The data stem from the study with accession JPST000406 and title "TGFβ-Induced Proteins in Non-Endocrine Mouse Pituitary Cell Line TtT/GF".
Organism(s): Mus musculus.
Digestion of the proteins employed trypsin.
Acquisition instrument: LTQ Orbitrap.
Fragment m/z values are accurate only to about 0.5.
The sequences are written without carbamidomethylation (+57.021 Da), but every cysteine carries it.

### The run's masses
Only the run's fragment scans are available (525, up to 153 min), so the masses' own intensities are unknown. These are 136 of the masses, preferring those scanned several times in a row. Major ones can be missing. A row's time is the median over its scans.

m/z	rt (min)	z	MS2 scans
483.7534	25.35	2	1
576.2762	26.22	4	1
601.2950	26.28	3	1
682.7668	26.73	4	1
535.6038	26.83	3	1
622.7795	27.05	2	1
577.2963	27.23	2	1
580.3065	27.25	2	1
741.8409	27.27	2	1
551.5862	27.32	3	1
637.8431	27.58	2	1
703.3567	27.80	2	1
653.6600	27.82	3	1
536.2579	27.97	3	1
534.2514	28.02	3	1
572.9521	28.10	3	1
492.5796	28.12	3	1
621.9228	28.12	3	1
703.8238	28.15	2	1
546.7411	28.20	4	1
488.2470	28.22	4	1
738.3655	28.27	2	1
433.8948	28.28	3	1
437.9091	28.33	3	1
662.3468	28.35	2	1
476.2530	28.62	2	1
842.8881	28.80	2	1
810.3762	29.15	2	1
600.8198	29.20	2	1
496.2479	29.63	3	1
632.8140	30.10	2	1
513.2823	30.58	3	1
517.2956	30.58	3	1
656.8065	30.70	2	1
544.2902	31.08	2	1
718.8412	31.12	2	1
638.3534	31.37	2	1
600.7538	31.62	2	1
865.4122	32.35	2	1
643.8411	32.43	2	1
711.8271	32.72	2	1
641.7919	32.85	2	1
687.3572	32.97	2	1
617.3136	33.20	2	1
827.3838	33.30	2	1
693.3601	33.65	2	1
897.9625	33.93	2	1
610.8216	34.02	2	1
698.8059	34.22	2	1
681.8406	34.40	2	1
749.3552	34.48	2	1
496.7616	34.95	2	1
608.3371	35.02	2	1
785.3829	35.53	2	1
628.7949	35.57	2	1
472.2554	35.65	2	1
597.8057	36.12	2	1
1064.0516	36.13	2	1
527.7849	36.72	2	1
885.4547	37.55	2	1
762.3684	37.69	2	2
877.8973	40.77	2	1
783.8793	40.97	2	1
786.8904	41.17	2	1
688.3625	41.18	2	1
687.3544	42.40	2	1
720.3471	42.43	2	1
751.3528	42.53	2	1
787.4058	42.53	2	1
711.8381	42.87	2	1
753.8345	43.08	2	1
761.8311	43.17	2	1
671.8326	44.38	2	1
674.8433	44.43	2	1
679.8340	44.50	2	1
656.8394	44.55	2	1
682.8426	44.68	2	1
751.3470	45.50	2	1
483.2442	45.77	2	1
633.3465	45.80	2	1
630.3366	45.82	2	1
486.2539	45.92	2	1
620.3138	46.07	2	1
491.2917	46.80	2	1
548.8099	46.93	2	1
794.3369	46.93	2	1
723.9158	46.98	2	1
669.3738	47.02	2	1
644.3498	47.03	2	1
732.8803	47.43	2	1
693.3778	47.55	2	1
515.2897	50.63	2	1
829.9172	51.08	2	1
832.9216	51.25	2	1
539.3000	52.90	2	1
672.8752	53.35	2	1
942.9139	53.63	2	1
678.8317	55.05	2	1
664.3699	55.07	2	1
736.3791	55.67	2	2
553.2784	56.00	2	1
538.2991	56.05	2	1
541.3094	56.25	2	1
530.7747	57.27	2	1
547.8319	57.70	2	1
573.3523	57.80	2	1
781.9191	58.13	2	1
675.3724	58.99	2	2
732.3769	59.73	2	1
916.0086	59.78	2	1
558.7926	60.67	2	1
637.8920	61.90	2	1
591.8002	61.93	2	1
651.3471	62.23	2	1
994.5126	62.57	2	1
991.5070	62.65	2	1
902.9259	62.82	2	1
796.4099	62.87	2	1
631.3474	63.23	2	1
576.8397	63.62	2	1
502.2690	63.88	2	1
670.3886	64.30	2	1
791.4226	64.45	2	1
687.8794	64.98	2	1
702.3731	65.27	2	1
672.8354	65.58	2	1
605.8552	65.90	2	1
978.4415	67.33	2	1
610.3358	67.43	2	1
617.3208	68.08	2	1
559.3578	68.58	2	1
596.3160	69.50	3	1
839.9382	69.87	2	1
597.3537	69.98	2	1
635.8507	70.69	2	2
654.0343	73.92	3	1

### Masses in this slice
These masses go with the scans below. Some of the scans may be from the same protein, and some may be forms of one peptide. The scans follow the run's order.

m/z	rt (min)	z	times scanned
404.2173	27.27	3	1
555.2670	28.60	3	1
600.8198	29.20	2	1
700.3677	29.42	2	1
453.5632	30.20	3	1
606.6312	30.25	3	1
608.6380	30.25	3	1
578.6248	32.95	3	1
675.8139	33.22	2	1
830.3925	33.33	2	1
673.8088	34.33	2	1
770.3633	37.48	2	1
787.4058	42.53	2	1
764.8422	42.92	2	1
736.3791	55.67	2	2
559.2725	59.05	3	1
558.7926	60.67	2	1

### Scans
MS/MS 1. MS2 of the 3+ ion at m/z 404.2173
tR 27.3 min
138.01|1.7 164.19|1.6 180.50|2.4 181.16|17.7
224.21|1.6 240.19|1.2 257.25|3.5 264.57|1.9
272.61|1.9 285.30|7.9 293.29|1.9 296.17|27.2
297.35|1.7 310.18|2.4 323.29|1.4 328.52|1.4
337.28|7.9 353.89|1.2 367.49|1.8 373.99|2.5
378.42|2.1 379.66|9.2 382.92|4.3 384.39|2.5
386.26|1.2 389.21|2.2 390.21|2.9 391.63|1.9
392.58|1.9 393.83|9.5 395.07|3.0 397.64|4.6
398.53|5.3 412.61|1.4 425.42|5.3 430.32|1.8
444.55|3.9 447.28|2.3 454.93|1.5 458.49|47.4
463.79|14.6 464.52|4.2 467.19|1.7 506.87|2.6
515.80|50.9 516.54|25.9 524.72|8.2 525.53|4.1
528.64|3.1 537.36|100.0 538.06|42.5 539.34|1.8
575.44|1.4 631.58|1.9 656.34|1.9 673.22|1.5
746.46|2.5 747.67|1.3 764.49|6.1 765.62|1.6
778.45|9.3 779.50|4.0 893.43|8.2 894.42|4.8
Peptide: HFR(+6)PELEDR(+6)
Match probability: 0.99
Could also be: none found
Source protein: NADH dehydrogenase [ubiquinone] flavoprotein 1, mitochondrial (Ndufv1, Q91YT0)
Ion assignments:
181.16: y1
296.17: y2
425.42: y3
764.49: y6
382.92: y6^2
463.79: y7^2
537.36: y8^2
285.30: b2
447.28: b3
337.28: b5^2
393.83: b6^2
458.49: b7^2
515.80: b8^2
746.46: y6-H2O
506.87: b8-H2O^2
257.25: a2
765.62: y6 isotope

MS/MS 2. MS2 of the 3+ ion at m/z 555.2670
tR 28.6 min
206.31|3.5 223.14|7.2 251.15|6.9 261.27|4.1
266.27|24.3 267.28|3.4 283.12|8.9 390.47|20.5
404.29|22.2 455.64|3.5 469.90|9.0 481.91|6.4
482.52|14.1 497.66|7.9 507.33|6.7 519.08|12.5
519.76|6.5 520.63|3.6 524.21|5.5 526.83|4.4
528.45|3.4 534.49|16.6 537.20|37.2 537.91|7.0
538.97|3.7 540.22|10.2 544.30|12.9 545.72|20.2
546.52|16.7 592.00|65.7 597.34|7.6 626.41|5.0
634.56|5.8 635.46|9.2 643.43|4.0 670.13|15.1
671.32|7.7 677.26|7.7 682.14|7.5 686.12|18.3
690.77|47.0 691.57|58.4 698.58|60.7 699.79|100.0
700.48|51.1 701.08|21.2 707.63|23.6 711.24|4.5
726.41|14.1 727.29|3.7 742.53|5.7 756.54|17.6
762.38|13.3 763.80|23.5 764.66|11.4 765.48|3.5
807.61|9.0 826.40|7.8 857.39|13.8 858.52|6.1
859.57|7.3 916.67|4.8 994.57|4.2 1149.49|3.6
Peptide: HIQQYHMEDSEIK(+6)
Match probability: 0.99
Could also be: none found
Source protein: Protein OS-9 (Os9, Q8K2C7)
Ion assignments:
266.27: y2
482.52: y4
597.34: y5
726.41: y6
857.39: y7
994.57: y8
643.43: y10^2
707.63: y11^2
763.80: y12^2
251.15: b2
507.33: b4
404.29: b6^2
469.90: b7^2
534.49: b8^2
592.00: b9^2
635.46: b10^2
699.79: b11^2
756.54: b12^2
698.58: y11-H2O^2
626.41: b10-H2O^2
690.77: b11-H2O^2
223.14: a2
727.29: y6 isotope
858.52: y7 isotope

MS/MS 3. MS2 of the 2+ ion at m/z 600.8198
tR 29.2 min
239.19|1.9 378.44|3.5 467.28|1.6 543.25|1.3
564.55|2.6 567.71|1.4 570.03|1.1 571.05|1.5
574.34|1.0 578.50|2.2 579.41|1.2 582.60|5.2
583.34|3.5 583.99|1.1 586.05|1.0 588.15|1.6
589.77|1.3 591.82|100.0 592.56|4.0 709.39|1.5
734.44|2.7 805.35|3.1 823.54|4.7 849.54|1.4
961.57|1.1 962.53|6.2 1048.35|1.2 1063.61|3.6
Peptide: HTLDELNPQK(+6)
Match probability: 0.99
Could also be: none found
Source protein: 5'-AMP-activated protein kinase catalytic subunit alpha-1 (Prkaa1, Q5EG47)
Ion assignments:
378.44: y3
734.44: y6
962.53: y8
1063.61: y9
239.19: b2
467.28: b4
709.39: b6
823.54: b7
578.50: b5-H2O
805.35: b7-H2O
591.82: precursor-H2O^2
592.56: precursor-NH3^2

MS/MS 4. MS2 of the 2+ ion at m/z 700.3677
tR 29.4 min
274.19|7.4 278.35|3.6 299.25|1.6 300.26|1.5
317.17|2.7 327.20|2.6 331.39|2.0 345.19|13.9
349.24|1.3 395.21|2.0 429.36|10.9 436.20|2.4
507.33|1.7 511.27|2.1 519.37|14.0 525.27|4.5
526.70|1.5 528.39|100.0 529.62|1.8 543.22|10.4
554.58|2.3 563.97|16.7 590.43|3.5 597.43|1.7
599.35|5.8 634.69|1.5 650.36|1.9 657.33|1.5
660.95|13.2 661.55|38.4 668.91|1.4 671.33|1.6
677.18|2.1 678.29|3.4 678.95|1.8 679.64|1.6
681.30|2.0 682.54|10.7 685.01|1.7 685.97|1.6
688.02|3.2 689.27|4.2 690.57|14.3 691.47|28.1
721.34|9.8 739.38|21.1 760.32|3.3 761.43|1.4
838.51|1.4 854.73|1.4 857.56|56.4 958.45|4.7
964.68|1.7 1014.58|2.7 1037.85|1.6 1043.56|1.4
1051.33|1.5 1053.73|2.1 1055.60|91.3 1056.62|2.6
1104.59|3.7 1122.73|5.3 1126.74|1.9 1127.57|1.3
Peptide: SDAAPTPVPQSAPR(+6)
Match probability: 0.99
Could also be: none found
Source protein: Eukaryotic translation initiation factor 2A (Eif2a, Q8BJW6)
Ion assignments:
278.35: y2
436.20: y4
661.55: y6
760.32: y7
857.56: y8
429.36: y8^2
958.45: y9
1055.60: y10
528.39: y10^2
563.97: y11^2
599.35: y12^2
274.19: b3
345.19: b4
543.22: b6
739.38: b8
1122.73: b12
519.37: y10-H2O^2
327.20: b4-H2O
525.27: b6-H2O
721.34: b8-H2O
1104.59: b12-H2O
317.17: a4
691.47: precursor-H2O^2
761.43: y7 isotope
1056.62: y10 isotope

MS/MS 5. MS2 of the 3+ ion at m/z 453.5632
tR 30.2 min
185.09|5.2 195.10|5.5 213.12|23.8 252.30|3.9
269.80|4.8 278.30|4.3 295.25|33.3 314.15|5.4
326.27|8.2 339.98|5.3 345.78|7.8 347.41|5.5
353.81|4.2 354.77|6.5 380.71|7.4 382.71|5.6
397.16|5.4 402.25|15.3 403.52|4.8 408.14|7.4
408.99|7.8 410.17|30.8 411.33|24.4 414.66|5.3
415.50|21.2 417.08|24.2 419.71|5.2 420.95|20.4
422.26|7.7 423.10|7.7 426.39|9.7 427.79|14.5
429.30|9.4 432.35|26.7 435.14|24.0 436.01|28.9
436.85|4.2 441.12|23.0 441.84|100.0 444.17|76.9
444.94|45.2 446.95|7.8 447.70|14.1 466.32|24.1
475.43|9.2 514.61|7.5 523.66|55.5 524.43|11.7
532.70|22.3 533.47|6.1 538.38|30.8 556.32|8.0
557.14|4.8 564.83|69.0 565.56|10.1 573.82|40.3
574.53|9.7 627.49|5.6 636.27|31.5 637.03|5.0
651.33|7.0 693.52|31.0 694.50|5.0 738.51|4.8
Peptide: DPTGHLSLQDNR(+6)
Match probability: 0.99
Could also be: none found
Source protein: Alpha-mannosidase 2C1 (Man2c1, Q91W89)
Ion assignments:
295.25: y2
410.17: y3
538.38: y4
651.33: y5
326.27: y5^2
738.51: y6
426.39: y7^2
523.66: y9^2
573.82: y10^2
415.50: y11^3
213.12: b2
314.15: b3
354.77: b7^2
475.43: b9^2
532.70: b10^2
195.10: b2-H2O
402.25: b8-H2O^2
466.32: b9-H2O^2
185.09: a2
447.70: precursor-H2O^3

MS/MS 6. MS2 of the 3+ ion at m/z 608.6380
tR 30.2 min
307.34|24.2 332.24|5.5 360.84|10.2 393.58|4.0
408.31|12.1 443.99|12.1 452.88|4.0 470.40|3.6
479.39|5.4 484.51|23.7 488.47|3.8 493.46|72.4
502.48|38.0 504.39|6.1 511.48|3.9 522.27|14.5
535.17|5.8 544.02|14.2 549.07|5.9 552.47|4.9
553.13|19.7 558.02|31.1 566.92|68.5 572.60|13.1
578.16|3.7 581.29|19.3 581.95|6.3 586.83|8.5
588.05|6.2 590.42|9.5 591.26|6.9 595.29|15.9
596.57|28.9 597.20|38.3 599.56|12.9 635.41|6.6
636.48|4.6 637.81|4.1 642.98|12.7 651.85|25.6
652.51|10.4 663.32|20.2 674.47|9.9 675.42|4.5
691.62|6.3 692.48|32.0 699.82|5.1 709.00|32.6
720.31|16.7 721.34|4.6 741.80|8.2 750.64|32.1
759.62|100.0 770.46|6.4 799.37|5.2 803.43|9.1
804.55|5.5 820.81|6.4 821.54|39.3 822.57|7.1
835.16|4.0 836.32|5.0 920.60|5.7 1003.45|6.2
Peptide: HEGGPGQGPSVEGLNTPGK(+6)
Match probability: 0.99
Could also be: none found
Source protein: ADP-ribosylation factor GTPase-activating protein 3 (Arfgap3, Q9D8S3)
Ion assignments:
307.34: y3
408.31: y4
522.27: y5
635.41: y6
692.48: y7
821.54: y8
920.60: y9
553.13: y11^2
581.29: y12^2
663.32: b7
332.24: b7^2
720.31: b8
360.84: b8^2
452.88: b10^2
1003.45: b11
502.48: b11^2
566.92: b12^2
595.29: b13^2
651.85: b14^2
709.00: b15^2
759.62: b16^2
803.43: y8-H2O
544.02: y11-H2O^2
572.60: y12-H2O^2
493.46: b11-H2O^2
558.02: b12-H2O^2
642.98: b14-H2O^2
750.64: b16-H2O^2 or y16^2
721.34: b8 isotope
822.57: y8 isotope

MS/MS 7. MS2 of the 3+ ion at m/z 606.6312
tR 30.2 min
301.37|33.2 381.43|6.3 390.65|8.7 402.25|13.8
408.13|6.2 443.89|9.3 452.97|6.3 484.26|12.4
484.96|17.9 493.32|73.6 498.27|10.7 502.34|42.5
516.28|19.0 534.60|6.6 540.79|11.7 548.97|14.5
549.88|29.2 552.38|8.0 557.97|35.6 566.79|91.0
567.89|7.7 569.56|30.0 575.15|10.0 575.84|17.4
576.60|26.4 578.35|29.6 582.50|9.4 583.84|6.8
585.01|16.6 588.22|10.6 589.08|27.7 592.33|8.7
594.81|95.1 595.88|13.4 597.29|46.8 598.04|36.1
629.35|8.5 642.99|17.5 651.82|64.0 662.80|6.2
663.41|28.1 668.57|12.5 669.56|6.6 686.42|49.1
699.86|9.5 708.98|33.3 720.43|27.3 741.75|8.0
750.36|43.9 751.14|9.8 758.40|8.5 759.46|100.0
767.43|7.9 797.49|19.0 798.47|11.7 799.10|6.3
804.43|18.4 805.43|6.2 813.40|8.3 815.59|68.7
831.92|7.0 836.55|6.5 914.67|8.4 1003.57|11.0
Against scan 6, the neutral mass is about 6.02 Da lighter. Recurring here: scan 6's b8, b10^2, b11, b11^2, b12^2, b14^2, b15^2 and b16^2. Moved by the same mass: scan 6's y3 to 301.37, y4 to 402.25, y5 to 516.28, y6 to 629.35, y7 to 686.42.
Peptide: HEGGPGQGPSVEGLNTPGK
Match probability: 0.99
Could also be: none found
Source protein: ADP-ribosylation factor GTPase-activating protein 3 (Arfgap3, Q9D8S3)
Ion assignments:
301.37: y3
402.25: y4
516.28: y5
629.35: y6
686.42: y7
815.59: y8
914.67: y9
549.88: y11^2
578.35: y12^2
381.43: b4
663.41: b7
720.43: b8
452.97: b10^2
1003.57: b11
502.34: b11^2
566.79: b12^2
651.82: b14^2
708.98: b15^2
759.46: b16^2
836.55: b18^2
668.57: y7-H2O
797.49: y8-H2O
767.43: y17-H2O^2
831.92: y18-H2O^2
443.89: b10-H2O^2
557.97: b12-H2O^2
799.10: b17-H2O^2
798.47: y8-H2O isotope

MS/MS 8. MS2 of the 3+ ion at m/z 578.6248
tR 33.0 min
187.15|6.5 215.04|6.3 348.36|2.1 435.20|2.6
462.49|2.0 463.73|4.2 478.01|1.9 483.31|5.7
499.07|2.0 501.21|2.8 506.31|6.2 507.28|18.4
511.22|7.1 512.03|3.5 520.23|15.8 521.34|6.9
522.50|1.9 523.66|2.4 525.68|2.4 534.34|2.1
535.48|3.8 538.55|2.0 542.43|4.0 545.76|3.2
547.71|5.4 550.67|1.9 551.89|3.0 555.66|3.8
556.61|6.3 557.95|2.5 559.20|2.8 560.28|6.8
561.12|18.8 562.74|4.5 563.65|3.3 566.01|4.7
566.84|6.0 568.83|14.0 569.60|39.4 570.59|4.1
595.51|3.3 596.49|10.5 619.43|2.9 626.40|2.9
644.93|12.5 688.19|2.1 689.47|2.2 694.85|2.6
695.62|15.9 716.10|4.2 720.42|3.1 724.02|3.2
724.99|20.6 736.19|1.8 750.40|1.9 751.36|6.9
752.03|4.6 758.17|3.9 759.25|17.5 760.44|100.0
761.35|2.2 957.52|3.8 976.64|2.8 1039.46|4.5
Peptide: DVACGANHTLVLDSQK(+6)
Match probability: 0.99
Could also be: none found
Source protein: Protein RCC2 (Rcc2, Q8BK67)
Ion assignments:
483.31: y4
596.49: y5
695.62: y6
644.93: y12^2
724.99: y13^2
760.44: y14^2
507.28: y14^3
463.73: b9^2
1039.46: b10
520.23: b10^2
569.60: b11^2
626.40: b12^2
561.12: b11-H2O^2
187.15: a2

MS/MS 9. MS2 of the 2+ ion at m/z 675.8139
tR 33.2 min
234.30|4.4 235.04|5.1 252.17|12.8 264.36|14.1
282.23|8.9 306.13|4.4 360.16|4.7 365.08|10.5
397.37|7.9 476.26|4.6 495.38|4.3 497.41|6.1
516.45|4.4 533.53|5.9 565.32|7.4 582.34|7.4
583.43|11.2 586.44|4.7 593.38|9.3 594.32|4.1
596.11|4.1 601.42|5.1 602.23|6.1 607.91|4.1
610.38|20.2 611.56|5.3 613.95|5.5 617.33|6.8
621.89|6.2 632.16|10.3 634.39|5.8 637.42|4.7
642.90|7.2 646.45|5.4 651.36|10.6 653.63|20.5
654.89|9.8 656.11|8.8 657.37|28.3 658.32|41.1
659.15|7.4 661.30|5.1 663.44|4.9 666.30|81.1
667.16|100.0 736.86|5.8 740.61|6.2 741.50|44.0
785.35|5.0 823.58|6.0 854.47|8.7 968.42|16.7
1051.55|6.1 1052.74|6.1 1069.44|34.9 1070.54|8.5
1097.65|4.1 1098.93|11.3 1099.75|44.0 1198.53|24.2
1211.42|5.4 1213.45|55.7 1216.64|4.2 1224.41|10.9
Peptide: HNMNIGTWDEK(+6)
Match probability: 0.99
Could also be: none found
Source protein: YTH domain-containing family protein 3 (Ythdf3, Q8BYK6)
Ion assignments:
282.23: y2
397.37: y3
583.43: y4
741.50: y6
854.47: y7
968.42: y8
1099.75: y9
1213.45: y10
252.17: b2
497.41: b4
610.38: b5
1069.44: b9
1198.53: b10
565.32: y4-H2O
234.30: b2-H2O
235.04: b2-NH3
365.08: b3-H2O
593.38: b5-NH3
1051.55: b9-H2O
582.34: a5
667.16: precursor-H2O^2
594.32: b5-NH3 isotope
611.56: b5 isotope
1070.54: b9 isotope

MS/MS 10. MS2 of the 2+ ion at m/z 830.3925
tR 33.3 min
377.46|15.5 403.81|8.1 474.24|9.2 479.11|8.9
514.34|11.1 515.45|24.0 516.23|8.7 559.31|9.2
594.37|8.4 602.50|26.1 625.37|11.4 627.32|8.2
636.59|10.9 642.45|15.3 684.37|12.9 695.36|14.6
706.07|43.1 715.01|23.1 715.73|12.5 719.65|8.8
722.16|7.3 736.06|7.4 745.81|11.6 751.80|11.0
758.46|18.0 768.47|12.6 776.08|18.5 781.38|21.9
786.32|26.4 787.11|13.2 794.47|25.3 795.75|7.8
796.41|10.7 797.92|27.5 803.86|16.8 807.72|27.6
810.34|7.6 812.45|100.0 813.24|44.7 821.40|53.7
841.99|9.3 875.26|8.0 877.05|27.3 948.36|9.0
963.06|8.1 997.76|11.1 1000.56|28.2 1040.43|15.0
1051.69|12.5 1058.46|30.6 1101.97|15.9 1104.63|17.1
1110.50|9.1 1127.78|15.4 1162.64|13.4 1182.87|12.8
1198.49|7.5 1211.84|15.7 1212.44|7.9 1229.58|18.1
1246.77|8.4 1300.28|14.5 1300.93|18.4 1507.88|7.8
Peptide: CAQAQTGIDLSTCTK(+6)
Match probability: 0.99
Could also be: none found
Source protein: Cell cycle and apoptosis regulator protein 2 (Ccar2, Q8VDP4)
Ion assignments:
515.45: y4
602.50: y5
1000.56: y9
1300.93: y12
715.01: y13^2
559.31: b5
1058.46: b10
1246.77: b12
1507.88: b14
706.07: y13-H2O^2
642.45: b6-H2O
812.45: b8-H2O
1229.58: y11 or b12-NH3
821.40: precursor-H2O^2

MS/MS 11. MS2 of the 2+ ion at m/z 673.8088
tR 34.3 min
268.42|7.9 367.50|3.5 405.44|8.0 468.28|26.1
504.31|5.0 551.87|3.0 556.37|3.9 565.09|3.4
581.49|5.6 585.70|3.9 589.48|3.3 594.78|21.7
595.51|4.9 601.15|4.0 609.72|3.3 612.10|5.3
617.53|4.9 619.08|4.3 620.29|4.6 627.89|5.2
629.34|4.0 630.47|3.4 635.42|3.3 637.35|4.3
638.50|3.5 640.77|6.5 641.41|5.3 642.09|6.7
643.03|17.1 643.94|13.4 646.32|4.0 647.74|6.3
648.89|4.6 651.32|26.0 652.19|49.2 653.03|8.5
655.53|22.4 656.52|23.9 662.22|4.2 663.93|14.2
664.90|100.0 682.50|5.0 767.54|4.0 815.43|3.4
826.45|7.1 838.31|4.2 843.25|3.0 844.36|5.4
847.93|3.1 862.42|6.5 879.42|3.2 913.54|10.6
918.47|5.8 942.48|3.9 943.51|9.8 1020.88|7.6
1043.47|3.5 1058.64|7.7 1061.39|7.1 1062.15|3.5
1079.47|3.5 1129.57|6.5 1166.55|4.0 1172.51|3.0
Peptide: GCADNM(ox)TLTVSR(+6)
Match probability: 0.99
Could also be: none found
Source protein: PDZ and LIM domain protein 1 (Pdlim1, O70400)
Ion assignments:
468.28: y4
581.49: y5
682.50: y6
943.51: y8
1058.64: y9
1129.57: y10
879.42: b8
1079.47: b10
1166.55: b11
862.42: b8-NH3
1061.39: b10-H2O
664.90: precursor-H2O^2

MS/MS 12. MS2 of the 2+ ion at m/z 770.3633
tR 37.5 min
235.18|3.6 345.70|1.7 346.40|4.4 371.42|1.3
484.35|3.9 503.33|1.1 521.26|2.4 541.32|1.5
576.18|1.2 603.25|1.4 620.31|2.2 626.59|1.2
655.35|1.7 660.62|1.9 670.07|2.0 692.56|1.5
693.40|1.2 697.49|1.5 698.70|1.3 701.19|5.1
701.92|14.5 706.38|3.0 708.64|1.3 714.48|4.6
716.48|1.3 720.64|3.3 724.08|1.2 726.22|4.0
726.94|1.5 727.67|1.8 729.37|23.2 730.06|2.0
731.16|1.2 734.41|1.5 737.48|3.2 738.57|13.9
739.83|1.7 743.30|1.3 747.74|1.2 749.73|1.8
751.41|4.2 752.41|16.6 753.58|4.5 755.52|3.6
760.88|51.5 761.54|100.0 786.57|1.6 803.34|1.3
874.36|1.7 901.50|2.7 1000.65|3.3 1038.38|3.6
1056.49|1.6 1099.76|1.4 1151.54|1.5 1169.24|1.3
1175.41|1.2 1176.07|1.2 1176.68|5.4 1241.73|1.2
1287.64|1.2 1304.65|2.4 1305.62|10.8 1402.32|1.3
Peptide: HPESNTAGM(ox)DIFAK(+6)
Match probability: 0.99
Could also be: none found
Source protein: Chloride intracellular channel protein 4 (Clic4, Q9QYB1)
Ion assignments:
484.35: y4
1176.68: y11
1305.62: y12
701.92: y13^2
235.18: b2
737.48: b7
1056.49: b10
729.37: y6-NH3
346.40: b3-H2O
1038.38: b10-H2O
761.54: precursor-H2O^2

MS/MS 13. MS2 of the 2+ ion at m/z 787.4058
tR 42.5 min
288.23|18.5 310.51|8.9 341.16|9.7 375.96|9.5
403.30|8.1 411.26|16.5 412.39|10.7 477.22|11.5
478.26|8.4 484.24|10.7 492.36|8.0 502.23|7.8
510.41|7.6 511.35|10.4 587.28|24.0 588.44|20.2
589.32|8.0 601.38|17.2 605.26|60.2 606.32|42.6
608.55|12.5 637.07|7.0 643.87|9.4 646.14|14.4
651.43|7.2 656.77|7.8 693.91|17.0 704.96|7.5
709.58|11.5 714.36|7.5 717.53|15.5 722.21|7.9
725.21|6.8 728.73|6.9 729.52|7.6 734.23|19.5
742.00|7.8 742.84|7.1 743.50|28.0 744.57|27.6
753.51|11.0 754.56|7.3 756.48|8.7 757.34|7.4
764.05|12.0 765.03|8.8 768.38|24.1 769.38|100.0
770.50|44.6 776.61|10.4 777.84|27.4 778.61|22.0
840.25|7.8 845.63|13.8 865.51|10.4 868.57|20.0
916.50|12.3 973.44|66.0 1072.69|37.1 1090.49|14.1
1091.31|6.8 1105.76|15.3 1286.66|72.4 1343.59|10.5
Peptide: MVGDVVGAQAYASTAK(+6)
Match probability: 0.99
Could also be: none found
Source protein: Interferon-induced transmembrane protein 2 (Ifitm2, Q99J93)
Ion assignments:
717.53: y7
845.63: y8
916.50: y9
973.44: y10
1072.69: y11
1286.66: y13
643.87: y13^2
1343.59: y14
722.21: y15^2
288.23: b3
403.30: b4
502.23: b5
601.38: b6
729.52: b8
484.24: b5-H2O

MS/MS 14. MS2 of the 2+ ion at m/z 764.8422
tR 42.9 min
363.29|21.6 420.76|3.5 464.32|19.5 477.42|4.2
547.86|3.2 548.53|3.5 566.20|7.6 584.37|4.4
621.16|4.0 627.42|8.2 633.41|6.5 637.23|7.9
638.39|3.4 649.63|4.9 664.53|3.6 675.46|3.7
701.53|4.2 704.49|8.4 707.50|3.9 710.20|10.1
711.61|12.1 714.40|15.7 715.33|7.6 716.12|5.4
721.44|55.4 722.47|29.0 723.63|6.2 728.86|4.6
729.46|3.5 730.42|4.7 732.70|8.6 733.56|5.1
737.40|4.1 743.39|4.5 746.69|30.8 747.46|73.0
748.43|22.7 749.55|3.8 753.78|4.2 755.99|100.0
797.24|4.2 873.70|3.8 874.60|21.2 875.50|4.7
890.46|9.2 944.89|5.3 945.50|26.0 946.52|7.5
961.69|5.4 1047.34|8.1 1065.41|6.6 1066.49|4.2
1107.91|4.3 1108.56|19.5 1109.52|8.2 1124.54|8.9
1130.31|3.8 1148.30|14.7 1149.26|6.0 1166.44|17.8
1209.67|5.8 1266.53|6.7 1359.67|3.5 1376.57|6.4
Peptide: M(ox)DGTYACSYTPLK(+6)
Match probability: 0.99
Could also be: none found
Source protein: Filamin-B (Flnb, Q80X90)
Ion assignments:
363.29: y3
464.32: y4
627.42: y5
714.40: y6
874.60: y7
945.50: y8
1108.56: y9
1209.67: y10
584.37: b5
1065.41: b9
1166.44: b10
1376.57: b12
566.20: b5-H2O
637.23: b6-H2O
797.24: b7-H2O
1047.34: b9-H2O
755.99: precursor-H2O^2
638.39: b6-H2O isotope
715.33: y6 isotope
875.50: y7 isotope
946.52: y8 isotope
1066.49: b9 isotope
1109.52: y9 isotope

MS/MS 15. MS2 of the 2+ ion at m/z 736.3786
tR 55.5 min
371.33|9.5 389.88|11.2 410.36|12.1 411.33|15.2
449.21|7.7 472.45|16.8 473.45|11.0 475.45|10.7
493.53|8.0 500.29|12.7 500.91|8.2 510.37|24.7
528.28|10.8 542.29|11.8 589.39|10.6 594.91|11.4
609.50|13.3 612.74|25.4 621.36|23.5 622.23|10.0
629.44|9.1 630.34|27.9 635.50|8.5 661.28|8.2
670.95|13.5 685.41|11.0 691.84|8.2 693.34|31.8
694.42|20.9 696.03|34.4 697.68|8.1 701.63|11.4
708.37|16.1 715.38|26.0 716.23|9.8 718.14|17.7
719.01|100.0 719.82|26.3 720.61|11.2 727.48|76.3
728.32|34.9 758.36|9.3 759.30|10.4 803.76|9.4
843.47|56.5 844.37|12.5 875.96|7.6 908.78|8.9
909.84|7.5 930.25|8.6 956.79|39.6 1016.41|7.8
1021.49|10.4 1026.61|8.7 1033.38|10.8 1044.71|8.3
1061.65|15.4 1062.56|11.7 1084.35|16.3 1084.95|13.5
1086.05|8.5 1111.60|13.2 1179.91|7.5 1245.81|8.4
Peptide: DNTGQIFSVVSNGK(+6)
Match probability: 0.99
Could also be: none found
Source protein: Thrombospondin-1 (Thbs1, P35441)
Ion assignments:
411.33: y4
510.37: y5
609.50: y6
843.47: y8
956.79: y9
629.44: b6
1061.65: b10
493.53: y5-NH3
371.33: b4-NH3
758.36: b7-H2O
727.48: precursor-H2O^2
844.37: y8 isotope
1062.56: b10 isotope

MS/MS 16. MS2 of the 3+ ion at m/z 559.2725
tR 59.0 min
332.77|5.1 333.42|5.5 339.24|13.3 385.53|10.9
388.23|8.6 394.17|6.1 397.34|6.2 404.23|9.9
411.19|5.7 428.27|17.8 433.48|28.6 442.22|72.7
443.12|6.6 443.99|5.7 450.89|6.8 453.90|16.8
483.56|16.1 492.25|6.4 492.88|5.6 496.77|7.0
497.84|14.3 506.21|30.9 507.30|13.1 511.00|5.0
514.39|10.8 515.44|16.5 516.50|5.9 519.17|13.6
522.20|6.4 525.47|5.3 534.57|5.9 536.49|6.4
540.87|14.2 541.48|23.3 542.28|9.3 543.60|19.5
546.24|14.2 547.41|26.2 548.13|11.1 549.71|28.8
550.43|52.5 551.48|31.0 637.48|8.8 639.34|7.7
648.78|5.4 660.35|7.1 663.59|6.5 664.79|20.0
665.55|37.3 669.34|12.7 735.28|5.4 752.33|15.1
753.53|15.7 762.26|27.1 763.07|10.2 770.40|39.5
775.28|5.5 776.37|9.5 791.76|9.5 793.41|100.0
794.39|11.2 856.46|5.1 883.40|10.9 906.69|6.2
Peptide: EHIMQMLQNPDWK(+6)
Match probability: 0.99
Could also be: none found
Source protein: Importin-5 (Ipo5, Q8BKC5)
Ion assignments:
339.24: y2
665.55: y5
793.41: y6
397.34: y6^2
906.69: y7
453.90: y7^2
519.17: y8^2
648.78: y10^2
639.34: b5
770.40: b6
883.40: b7
442.22: b7^2
506.21: b8^2
669.34: b11^2
762.26: b12^2
433.48: b7-H2O^2
794.39: y6 isotope

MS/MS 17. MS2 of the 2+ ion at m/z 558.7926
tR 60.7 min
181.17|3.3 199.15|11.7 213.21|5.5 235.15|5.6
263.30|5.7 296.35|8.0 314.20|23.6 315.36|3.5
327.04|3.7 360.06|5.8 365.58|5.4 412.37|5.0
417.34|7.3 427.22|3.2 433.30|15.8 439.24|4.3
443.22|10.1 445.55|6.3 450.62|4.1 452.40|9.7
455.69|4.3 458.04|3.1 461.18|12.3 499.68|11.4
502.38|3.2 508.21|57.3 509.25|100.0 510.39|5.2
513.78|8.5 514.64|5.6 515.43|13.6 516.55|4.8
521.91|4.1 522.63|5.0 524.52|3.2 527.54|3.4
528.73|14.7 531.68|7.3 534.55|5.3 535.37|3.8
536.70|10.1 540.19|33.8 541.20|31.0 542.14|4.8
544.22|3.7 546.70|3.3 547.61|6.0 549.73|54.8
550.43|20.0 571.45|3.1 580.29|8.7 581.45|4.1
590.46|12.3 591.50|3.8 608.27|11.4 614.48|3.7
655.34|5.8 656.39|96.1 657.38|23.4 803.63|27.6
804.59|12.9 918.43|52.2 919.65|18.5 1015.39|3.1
Peptide: TPDFFGSALR(+6)
Match probability: 0.99
Could also be: none found
Source protein: Integrin alpha-5 (Itga5, P11688)
Ion assignments:
452.40: y4
509.25: y5
656.39: y6
803.63: y7
918.43: y8
1015.39: y9
508.21: y9^2
199.15: b2
314.20: b3
461.18: b4
608.27: b5
443.22: b4-H2O
590.46: b5-H2O
433.30: a4
580.29: a5
549.73: precursor-H2O^2
510.39: y5 isotope
591.50: b5-H2O isotope
657.38: y6 isotope
804.59: y7 isotope

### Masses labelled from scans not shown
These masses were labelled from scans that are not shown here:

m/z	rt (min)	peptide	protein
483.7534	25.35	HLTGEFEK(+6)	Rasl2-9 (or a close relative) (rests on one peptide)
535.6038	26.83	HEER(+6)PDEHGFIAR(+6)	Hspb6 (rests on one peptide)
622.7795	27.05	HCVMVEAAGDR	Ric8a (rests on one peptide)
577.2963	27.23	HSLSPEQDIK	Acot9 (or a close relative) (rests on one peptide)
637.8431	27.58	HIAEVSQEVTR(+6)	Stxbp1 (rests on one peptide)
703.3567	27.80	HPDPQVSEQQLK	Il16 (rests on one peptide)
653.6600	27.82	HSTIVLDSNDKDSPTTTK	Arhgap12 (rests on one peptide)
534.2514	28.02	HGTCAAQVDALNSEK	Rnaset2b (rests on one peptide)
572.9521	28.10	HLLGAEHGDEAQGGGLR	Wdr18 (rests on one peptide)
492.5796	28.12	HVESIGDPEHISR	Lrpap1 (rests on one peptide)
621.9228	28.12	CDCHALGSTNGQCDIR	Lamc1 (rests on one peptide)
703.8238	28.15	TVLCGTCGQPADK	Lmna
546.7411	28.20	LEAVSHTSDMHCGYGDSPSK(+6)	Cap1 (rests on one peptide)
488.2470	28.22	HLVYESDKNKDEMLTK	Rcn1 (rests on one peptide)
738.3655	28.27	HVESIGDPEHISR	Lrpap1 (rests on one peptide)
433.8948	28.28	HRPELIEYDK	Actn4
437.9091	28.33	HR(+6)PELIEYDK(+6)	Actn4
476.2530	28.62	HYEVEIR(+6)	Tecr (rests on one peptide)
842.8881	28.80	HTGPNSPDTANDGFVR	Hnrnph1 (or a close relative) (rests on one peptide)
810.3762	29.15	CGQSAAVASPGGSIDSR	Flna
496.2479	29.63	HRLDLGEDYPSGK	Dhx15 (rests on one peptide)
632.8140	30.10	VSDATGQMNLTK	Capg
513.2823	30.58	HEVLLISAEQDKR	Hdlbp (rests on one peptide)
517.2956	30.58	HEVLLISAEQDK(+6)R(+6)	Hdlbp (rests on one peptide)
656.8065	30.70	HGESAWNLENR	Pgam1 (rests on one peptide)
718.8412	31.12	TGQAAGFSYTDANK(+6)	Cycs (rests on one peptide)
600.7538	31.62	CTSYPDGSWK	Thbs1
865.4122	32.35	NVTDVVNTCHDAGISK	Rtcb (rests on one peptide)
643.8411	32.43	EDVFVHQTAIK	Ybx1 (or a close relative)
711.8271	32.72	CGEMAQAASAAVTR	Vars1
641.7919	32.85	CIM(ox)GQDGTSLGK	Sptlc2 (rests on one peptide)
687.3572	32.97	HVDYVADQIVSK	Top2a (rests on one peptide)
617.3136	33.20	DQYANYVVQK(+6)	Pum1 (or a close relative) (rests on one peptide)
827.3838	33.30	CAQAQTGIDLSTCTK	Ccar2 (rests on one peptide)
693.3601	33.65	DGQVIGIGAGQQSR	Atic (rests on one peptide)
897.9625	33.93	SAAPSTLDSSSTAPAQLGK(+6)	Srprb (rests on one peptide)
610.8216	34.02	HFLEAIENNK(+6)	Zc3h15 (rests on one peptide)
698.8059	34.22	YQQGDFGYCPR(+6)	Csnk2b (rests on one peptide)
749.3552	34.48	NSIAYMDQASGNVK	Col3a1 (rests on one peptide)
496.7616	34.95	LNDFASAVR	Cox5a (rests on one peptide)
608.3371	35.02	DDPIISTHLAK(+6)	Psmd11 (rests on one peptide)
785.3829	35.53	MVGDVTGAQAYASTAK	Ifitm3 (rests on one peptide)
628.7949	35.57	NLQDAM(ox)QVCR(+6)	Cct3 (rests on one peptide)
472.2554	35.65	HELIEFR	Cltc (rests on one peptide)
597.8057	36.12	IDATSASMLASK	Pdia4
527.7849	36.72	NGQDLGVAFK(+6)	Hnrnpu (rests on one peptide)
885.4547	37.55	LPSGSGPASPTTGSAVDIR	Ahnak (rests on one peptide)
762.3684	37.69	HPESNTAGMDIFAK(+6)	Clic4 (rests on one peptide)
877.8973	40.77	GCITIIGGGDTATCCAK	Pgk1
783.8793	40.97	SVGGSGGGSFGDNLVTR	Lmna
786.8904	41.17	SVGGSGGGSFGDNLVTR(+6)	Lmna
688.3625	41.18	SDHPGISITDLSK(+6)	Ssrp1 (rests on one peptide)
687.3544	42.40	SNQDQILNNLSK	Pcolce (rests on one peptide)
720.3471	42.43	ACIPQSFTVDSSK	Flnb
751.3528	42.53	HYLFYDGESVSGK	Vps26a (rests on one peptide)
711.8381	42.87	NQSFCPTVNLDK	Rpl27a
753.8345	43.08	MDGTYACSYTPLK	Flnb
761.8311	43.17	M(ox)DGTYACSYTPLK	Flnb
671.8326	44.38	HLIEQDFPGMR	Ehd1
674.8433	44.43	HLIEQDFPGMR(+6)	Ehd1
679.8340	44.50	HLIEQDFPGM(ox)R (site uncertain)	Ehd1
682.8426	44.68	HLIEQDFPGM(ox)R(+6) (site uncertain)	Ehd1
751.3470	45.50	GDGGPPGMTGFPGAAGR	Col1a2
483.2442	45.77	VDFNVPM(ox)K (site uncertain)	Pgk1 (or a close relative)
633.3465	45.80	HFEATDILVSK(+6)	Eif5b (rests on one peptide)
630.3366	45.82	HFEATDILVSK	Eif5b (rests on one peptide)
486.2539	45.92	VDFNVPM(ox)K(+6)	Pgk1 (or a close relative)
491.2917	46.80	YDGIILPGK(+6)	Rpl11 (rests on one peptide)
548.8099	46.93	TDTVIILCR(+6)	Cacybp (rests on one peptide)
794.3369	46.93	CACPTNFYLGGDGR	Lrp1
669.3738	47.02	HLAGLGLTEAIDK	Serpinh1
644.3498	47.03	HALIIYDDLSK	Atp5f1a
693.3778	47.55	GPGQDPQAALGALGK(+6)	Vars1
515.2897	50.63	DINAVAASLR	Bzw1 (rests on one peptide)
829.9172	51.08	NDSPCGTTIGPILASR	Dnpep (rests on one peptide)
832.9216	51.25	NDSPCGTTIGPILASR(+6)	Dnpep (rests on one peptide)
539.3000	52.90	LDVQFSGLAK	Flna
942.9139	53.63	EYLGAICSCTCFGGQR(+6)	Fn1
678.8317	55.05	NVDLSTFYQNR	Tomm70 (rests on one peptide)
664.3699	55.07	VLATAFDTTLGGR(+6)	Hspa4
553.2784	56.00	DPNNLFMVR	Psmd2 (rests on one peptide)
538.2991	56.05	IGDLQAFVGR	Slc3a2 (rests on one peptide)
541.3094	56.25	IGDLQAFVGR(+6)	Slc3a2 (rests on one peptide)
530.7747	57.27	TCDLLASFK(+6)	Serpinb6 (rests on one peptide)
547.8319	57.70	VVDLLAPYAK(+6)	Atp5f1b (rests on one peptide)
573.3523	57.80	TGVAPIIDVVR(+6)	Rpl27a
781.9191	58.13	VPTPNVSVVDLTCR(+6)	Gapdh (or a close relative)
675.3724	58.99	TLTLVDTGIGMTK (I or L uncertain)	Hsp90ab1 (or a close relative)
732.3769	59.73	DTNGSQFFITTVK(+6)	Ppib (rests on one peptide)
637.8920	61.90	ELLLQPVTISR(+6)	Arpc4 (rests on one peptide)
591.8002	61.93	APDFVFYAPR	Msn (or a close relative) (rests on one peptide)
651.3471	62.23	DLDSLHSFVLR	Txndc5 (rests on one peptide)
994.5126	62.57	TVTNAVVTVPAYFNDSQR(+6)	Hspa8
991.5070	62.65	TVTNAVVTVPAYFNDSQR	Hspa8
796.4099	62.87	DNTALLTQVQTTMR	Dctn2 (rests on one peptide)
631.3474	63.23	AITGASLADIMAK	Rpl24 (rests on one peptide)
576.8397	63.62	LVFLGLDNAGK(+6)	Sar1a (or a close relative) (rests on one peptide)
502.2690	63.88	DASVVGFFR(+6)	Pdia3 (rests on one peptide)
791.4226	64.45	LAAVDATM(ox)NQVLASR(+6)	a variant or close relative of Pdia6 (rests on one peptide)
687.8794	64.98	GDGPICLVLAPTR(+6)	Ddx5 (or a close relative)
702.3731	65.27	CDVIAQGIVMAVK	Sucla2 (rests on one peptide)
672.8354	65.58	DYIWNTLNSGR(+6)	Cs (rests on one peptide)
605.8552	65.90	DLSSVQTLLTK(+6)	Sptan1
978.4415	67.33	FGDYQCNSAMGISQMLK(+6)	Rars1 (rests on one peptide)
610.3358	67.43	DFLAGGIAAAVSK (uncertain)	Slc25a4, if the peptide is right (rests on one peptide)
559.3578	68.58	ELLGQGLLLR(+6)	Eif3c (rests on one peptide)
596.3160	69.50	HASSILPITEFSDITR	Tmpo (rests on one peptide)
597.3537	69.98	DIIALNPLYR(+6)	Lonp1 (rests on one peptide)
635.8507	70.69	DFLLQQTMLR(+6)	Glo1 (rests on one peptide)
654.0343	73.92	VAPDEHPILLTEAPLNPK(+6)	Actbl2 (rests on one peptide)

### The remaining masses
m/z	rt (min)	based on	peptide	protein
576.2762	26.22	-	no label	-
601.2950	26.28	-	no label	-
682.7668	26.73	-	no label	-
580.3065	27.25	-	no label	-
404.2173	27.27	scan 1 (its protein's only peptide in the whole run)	HFR(+6)PELEDR(+6)	Ndufv1 (rests on one peptide)
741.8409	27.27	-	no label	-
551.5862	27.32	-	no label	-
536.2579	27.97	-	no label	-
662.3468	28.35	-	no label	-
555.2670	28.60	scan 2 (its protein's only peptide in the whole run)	HIQQYHMEDSEIK(+6)	Os9 (rests on one peptide)
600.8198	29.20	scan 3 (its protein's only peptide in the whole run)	HTLDELNPQK(+6)	Prkaa1 (rests on one peptide)
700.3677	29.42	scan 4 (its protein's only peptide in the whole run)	SDAAPTPVPQSAPR(+6)	Eif2a (rests on one peptide)
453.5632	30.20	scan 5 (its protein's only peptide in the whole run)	DPTGHLSLQDNR(+6)	Man2c1 (rests on one peptide)
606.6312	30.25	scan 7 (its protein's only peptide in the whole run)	HEGGPGQGPSVEGLNTPGK	Arfgap3 (rests on one peptide)
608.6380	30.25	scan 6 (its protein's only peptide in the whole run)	HEGGPGQGPSVEGLNTPGK(+6)	Arfgap3 (rests on one peptide)
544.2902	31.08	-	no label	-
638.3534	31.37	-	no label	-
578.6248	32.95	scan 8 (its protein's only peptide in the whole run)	DVACGANHTLVLDSQK(+6)	Rcc2 (rests on one peptide)
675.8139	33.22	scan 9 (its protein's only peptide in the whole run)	HNMNIGTWDEK(+6)	Ythdf3 (rests on one peptide)
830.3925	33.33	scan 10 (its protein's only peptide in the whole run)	CAQAQTGIDLSTCTK(+6)	Ccar2 (rests on one peptide)
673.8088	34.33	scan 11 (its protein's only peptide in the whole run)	GCADNM(ox)TLTVSR(+6)	Pdlim1 (rests on one peptide)
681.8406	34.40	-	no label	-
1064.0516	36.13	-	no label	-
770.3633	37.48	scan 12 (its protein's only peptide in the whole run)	HPESNTAGM(ox)DIFAK(+6)	Clic4 (rests on one peptide)
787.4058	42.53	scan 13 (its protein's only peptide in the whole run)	MVGDVVGAQAYASTAK(+6)	Ifitm2 (rests on one peptide)
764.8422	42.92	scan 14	M(ox)DGTYACSYTPLK(+6)	Flnb
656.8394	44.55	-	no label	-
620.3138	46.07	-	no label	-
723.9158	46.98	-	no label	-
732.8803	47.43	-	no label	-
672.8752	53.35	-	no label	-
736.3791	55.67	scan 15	DNTGQIFSVVSNGK(+6)	Thbs1
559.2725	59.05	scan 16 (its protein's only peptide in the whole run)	EHIMQMLQNPDWK(+6)	Ipo5 (rests on one peptide)
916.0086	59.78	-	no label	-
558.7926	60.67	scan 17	TPDFFGSALR(+6)	Itga5
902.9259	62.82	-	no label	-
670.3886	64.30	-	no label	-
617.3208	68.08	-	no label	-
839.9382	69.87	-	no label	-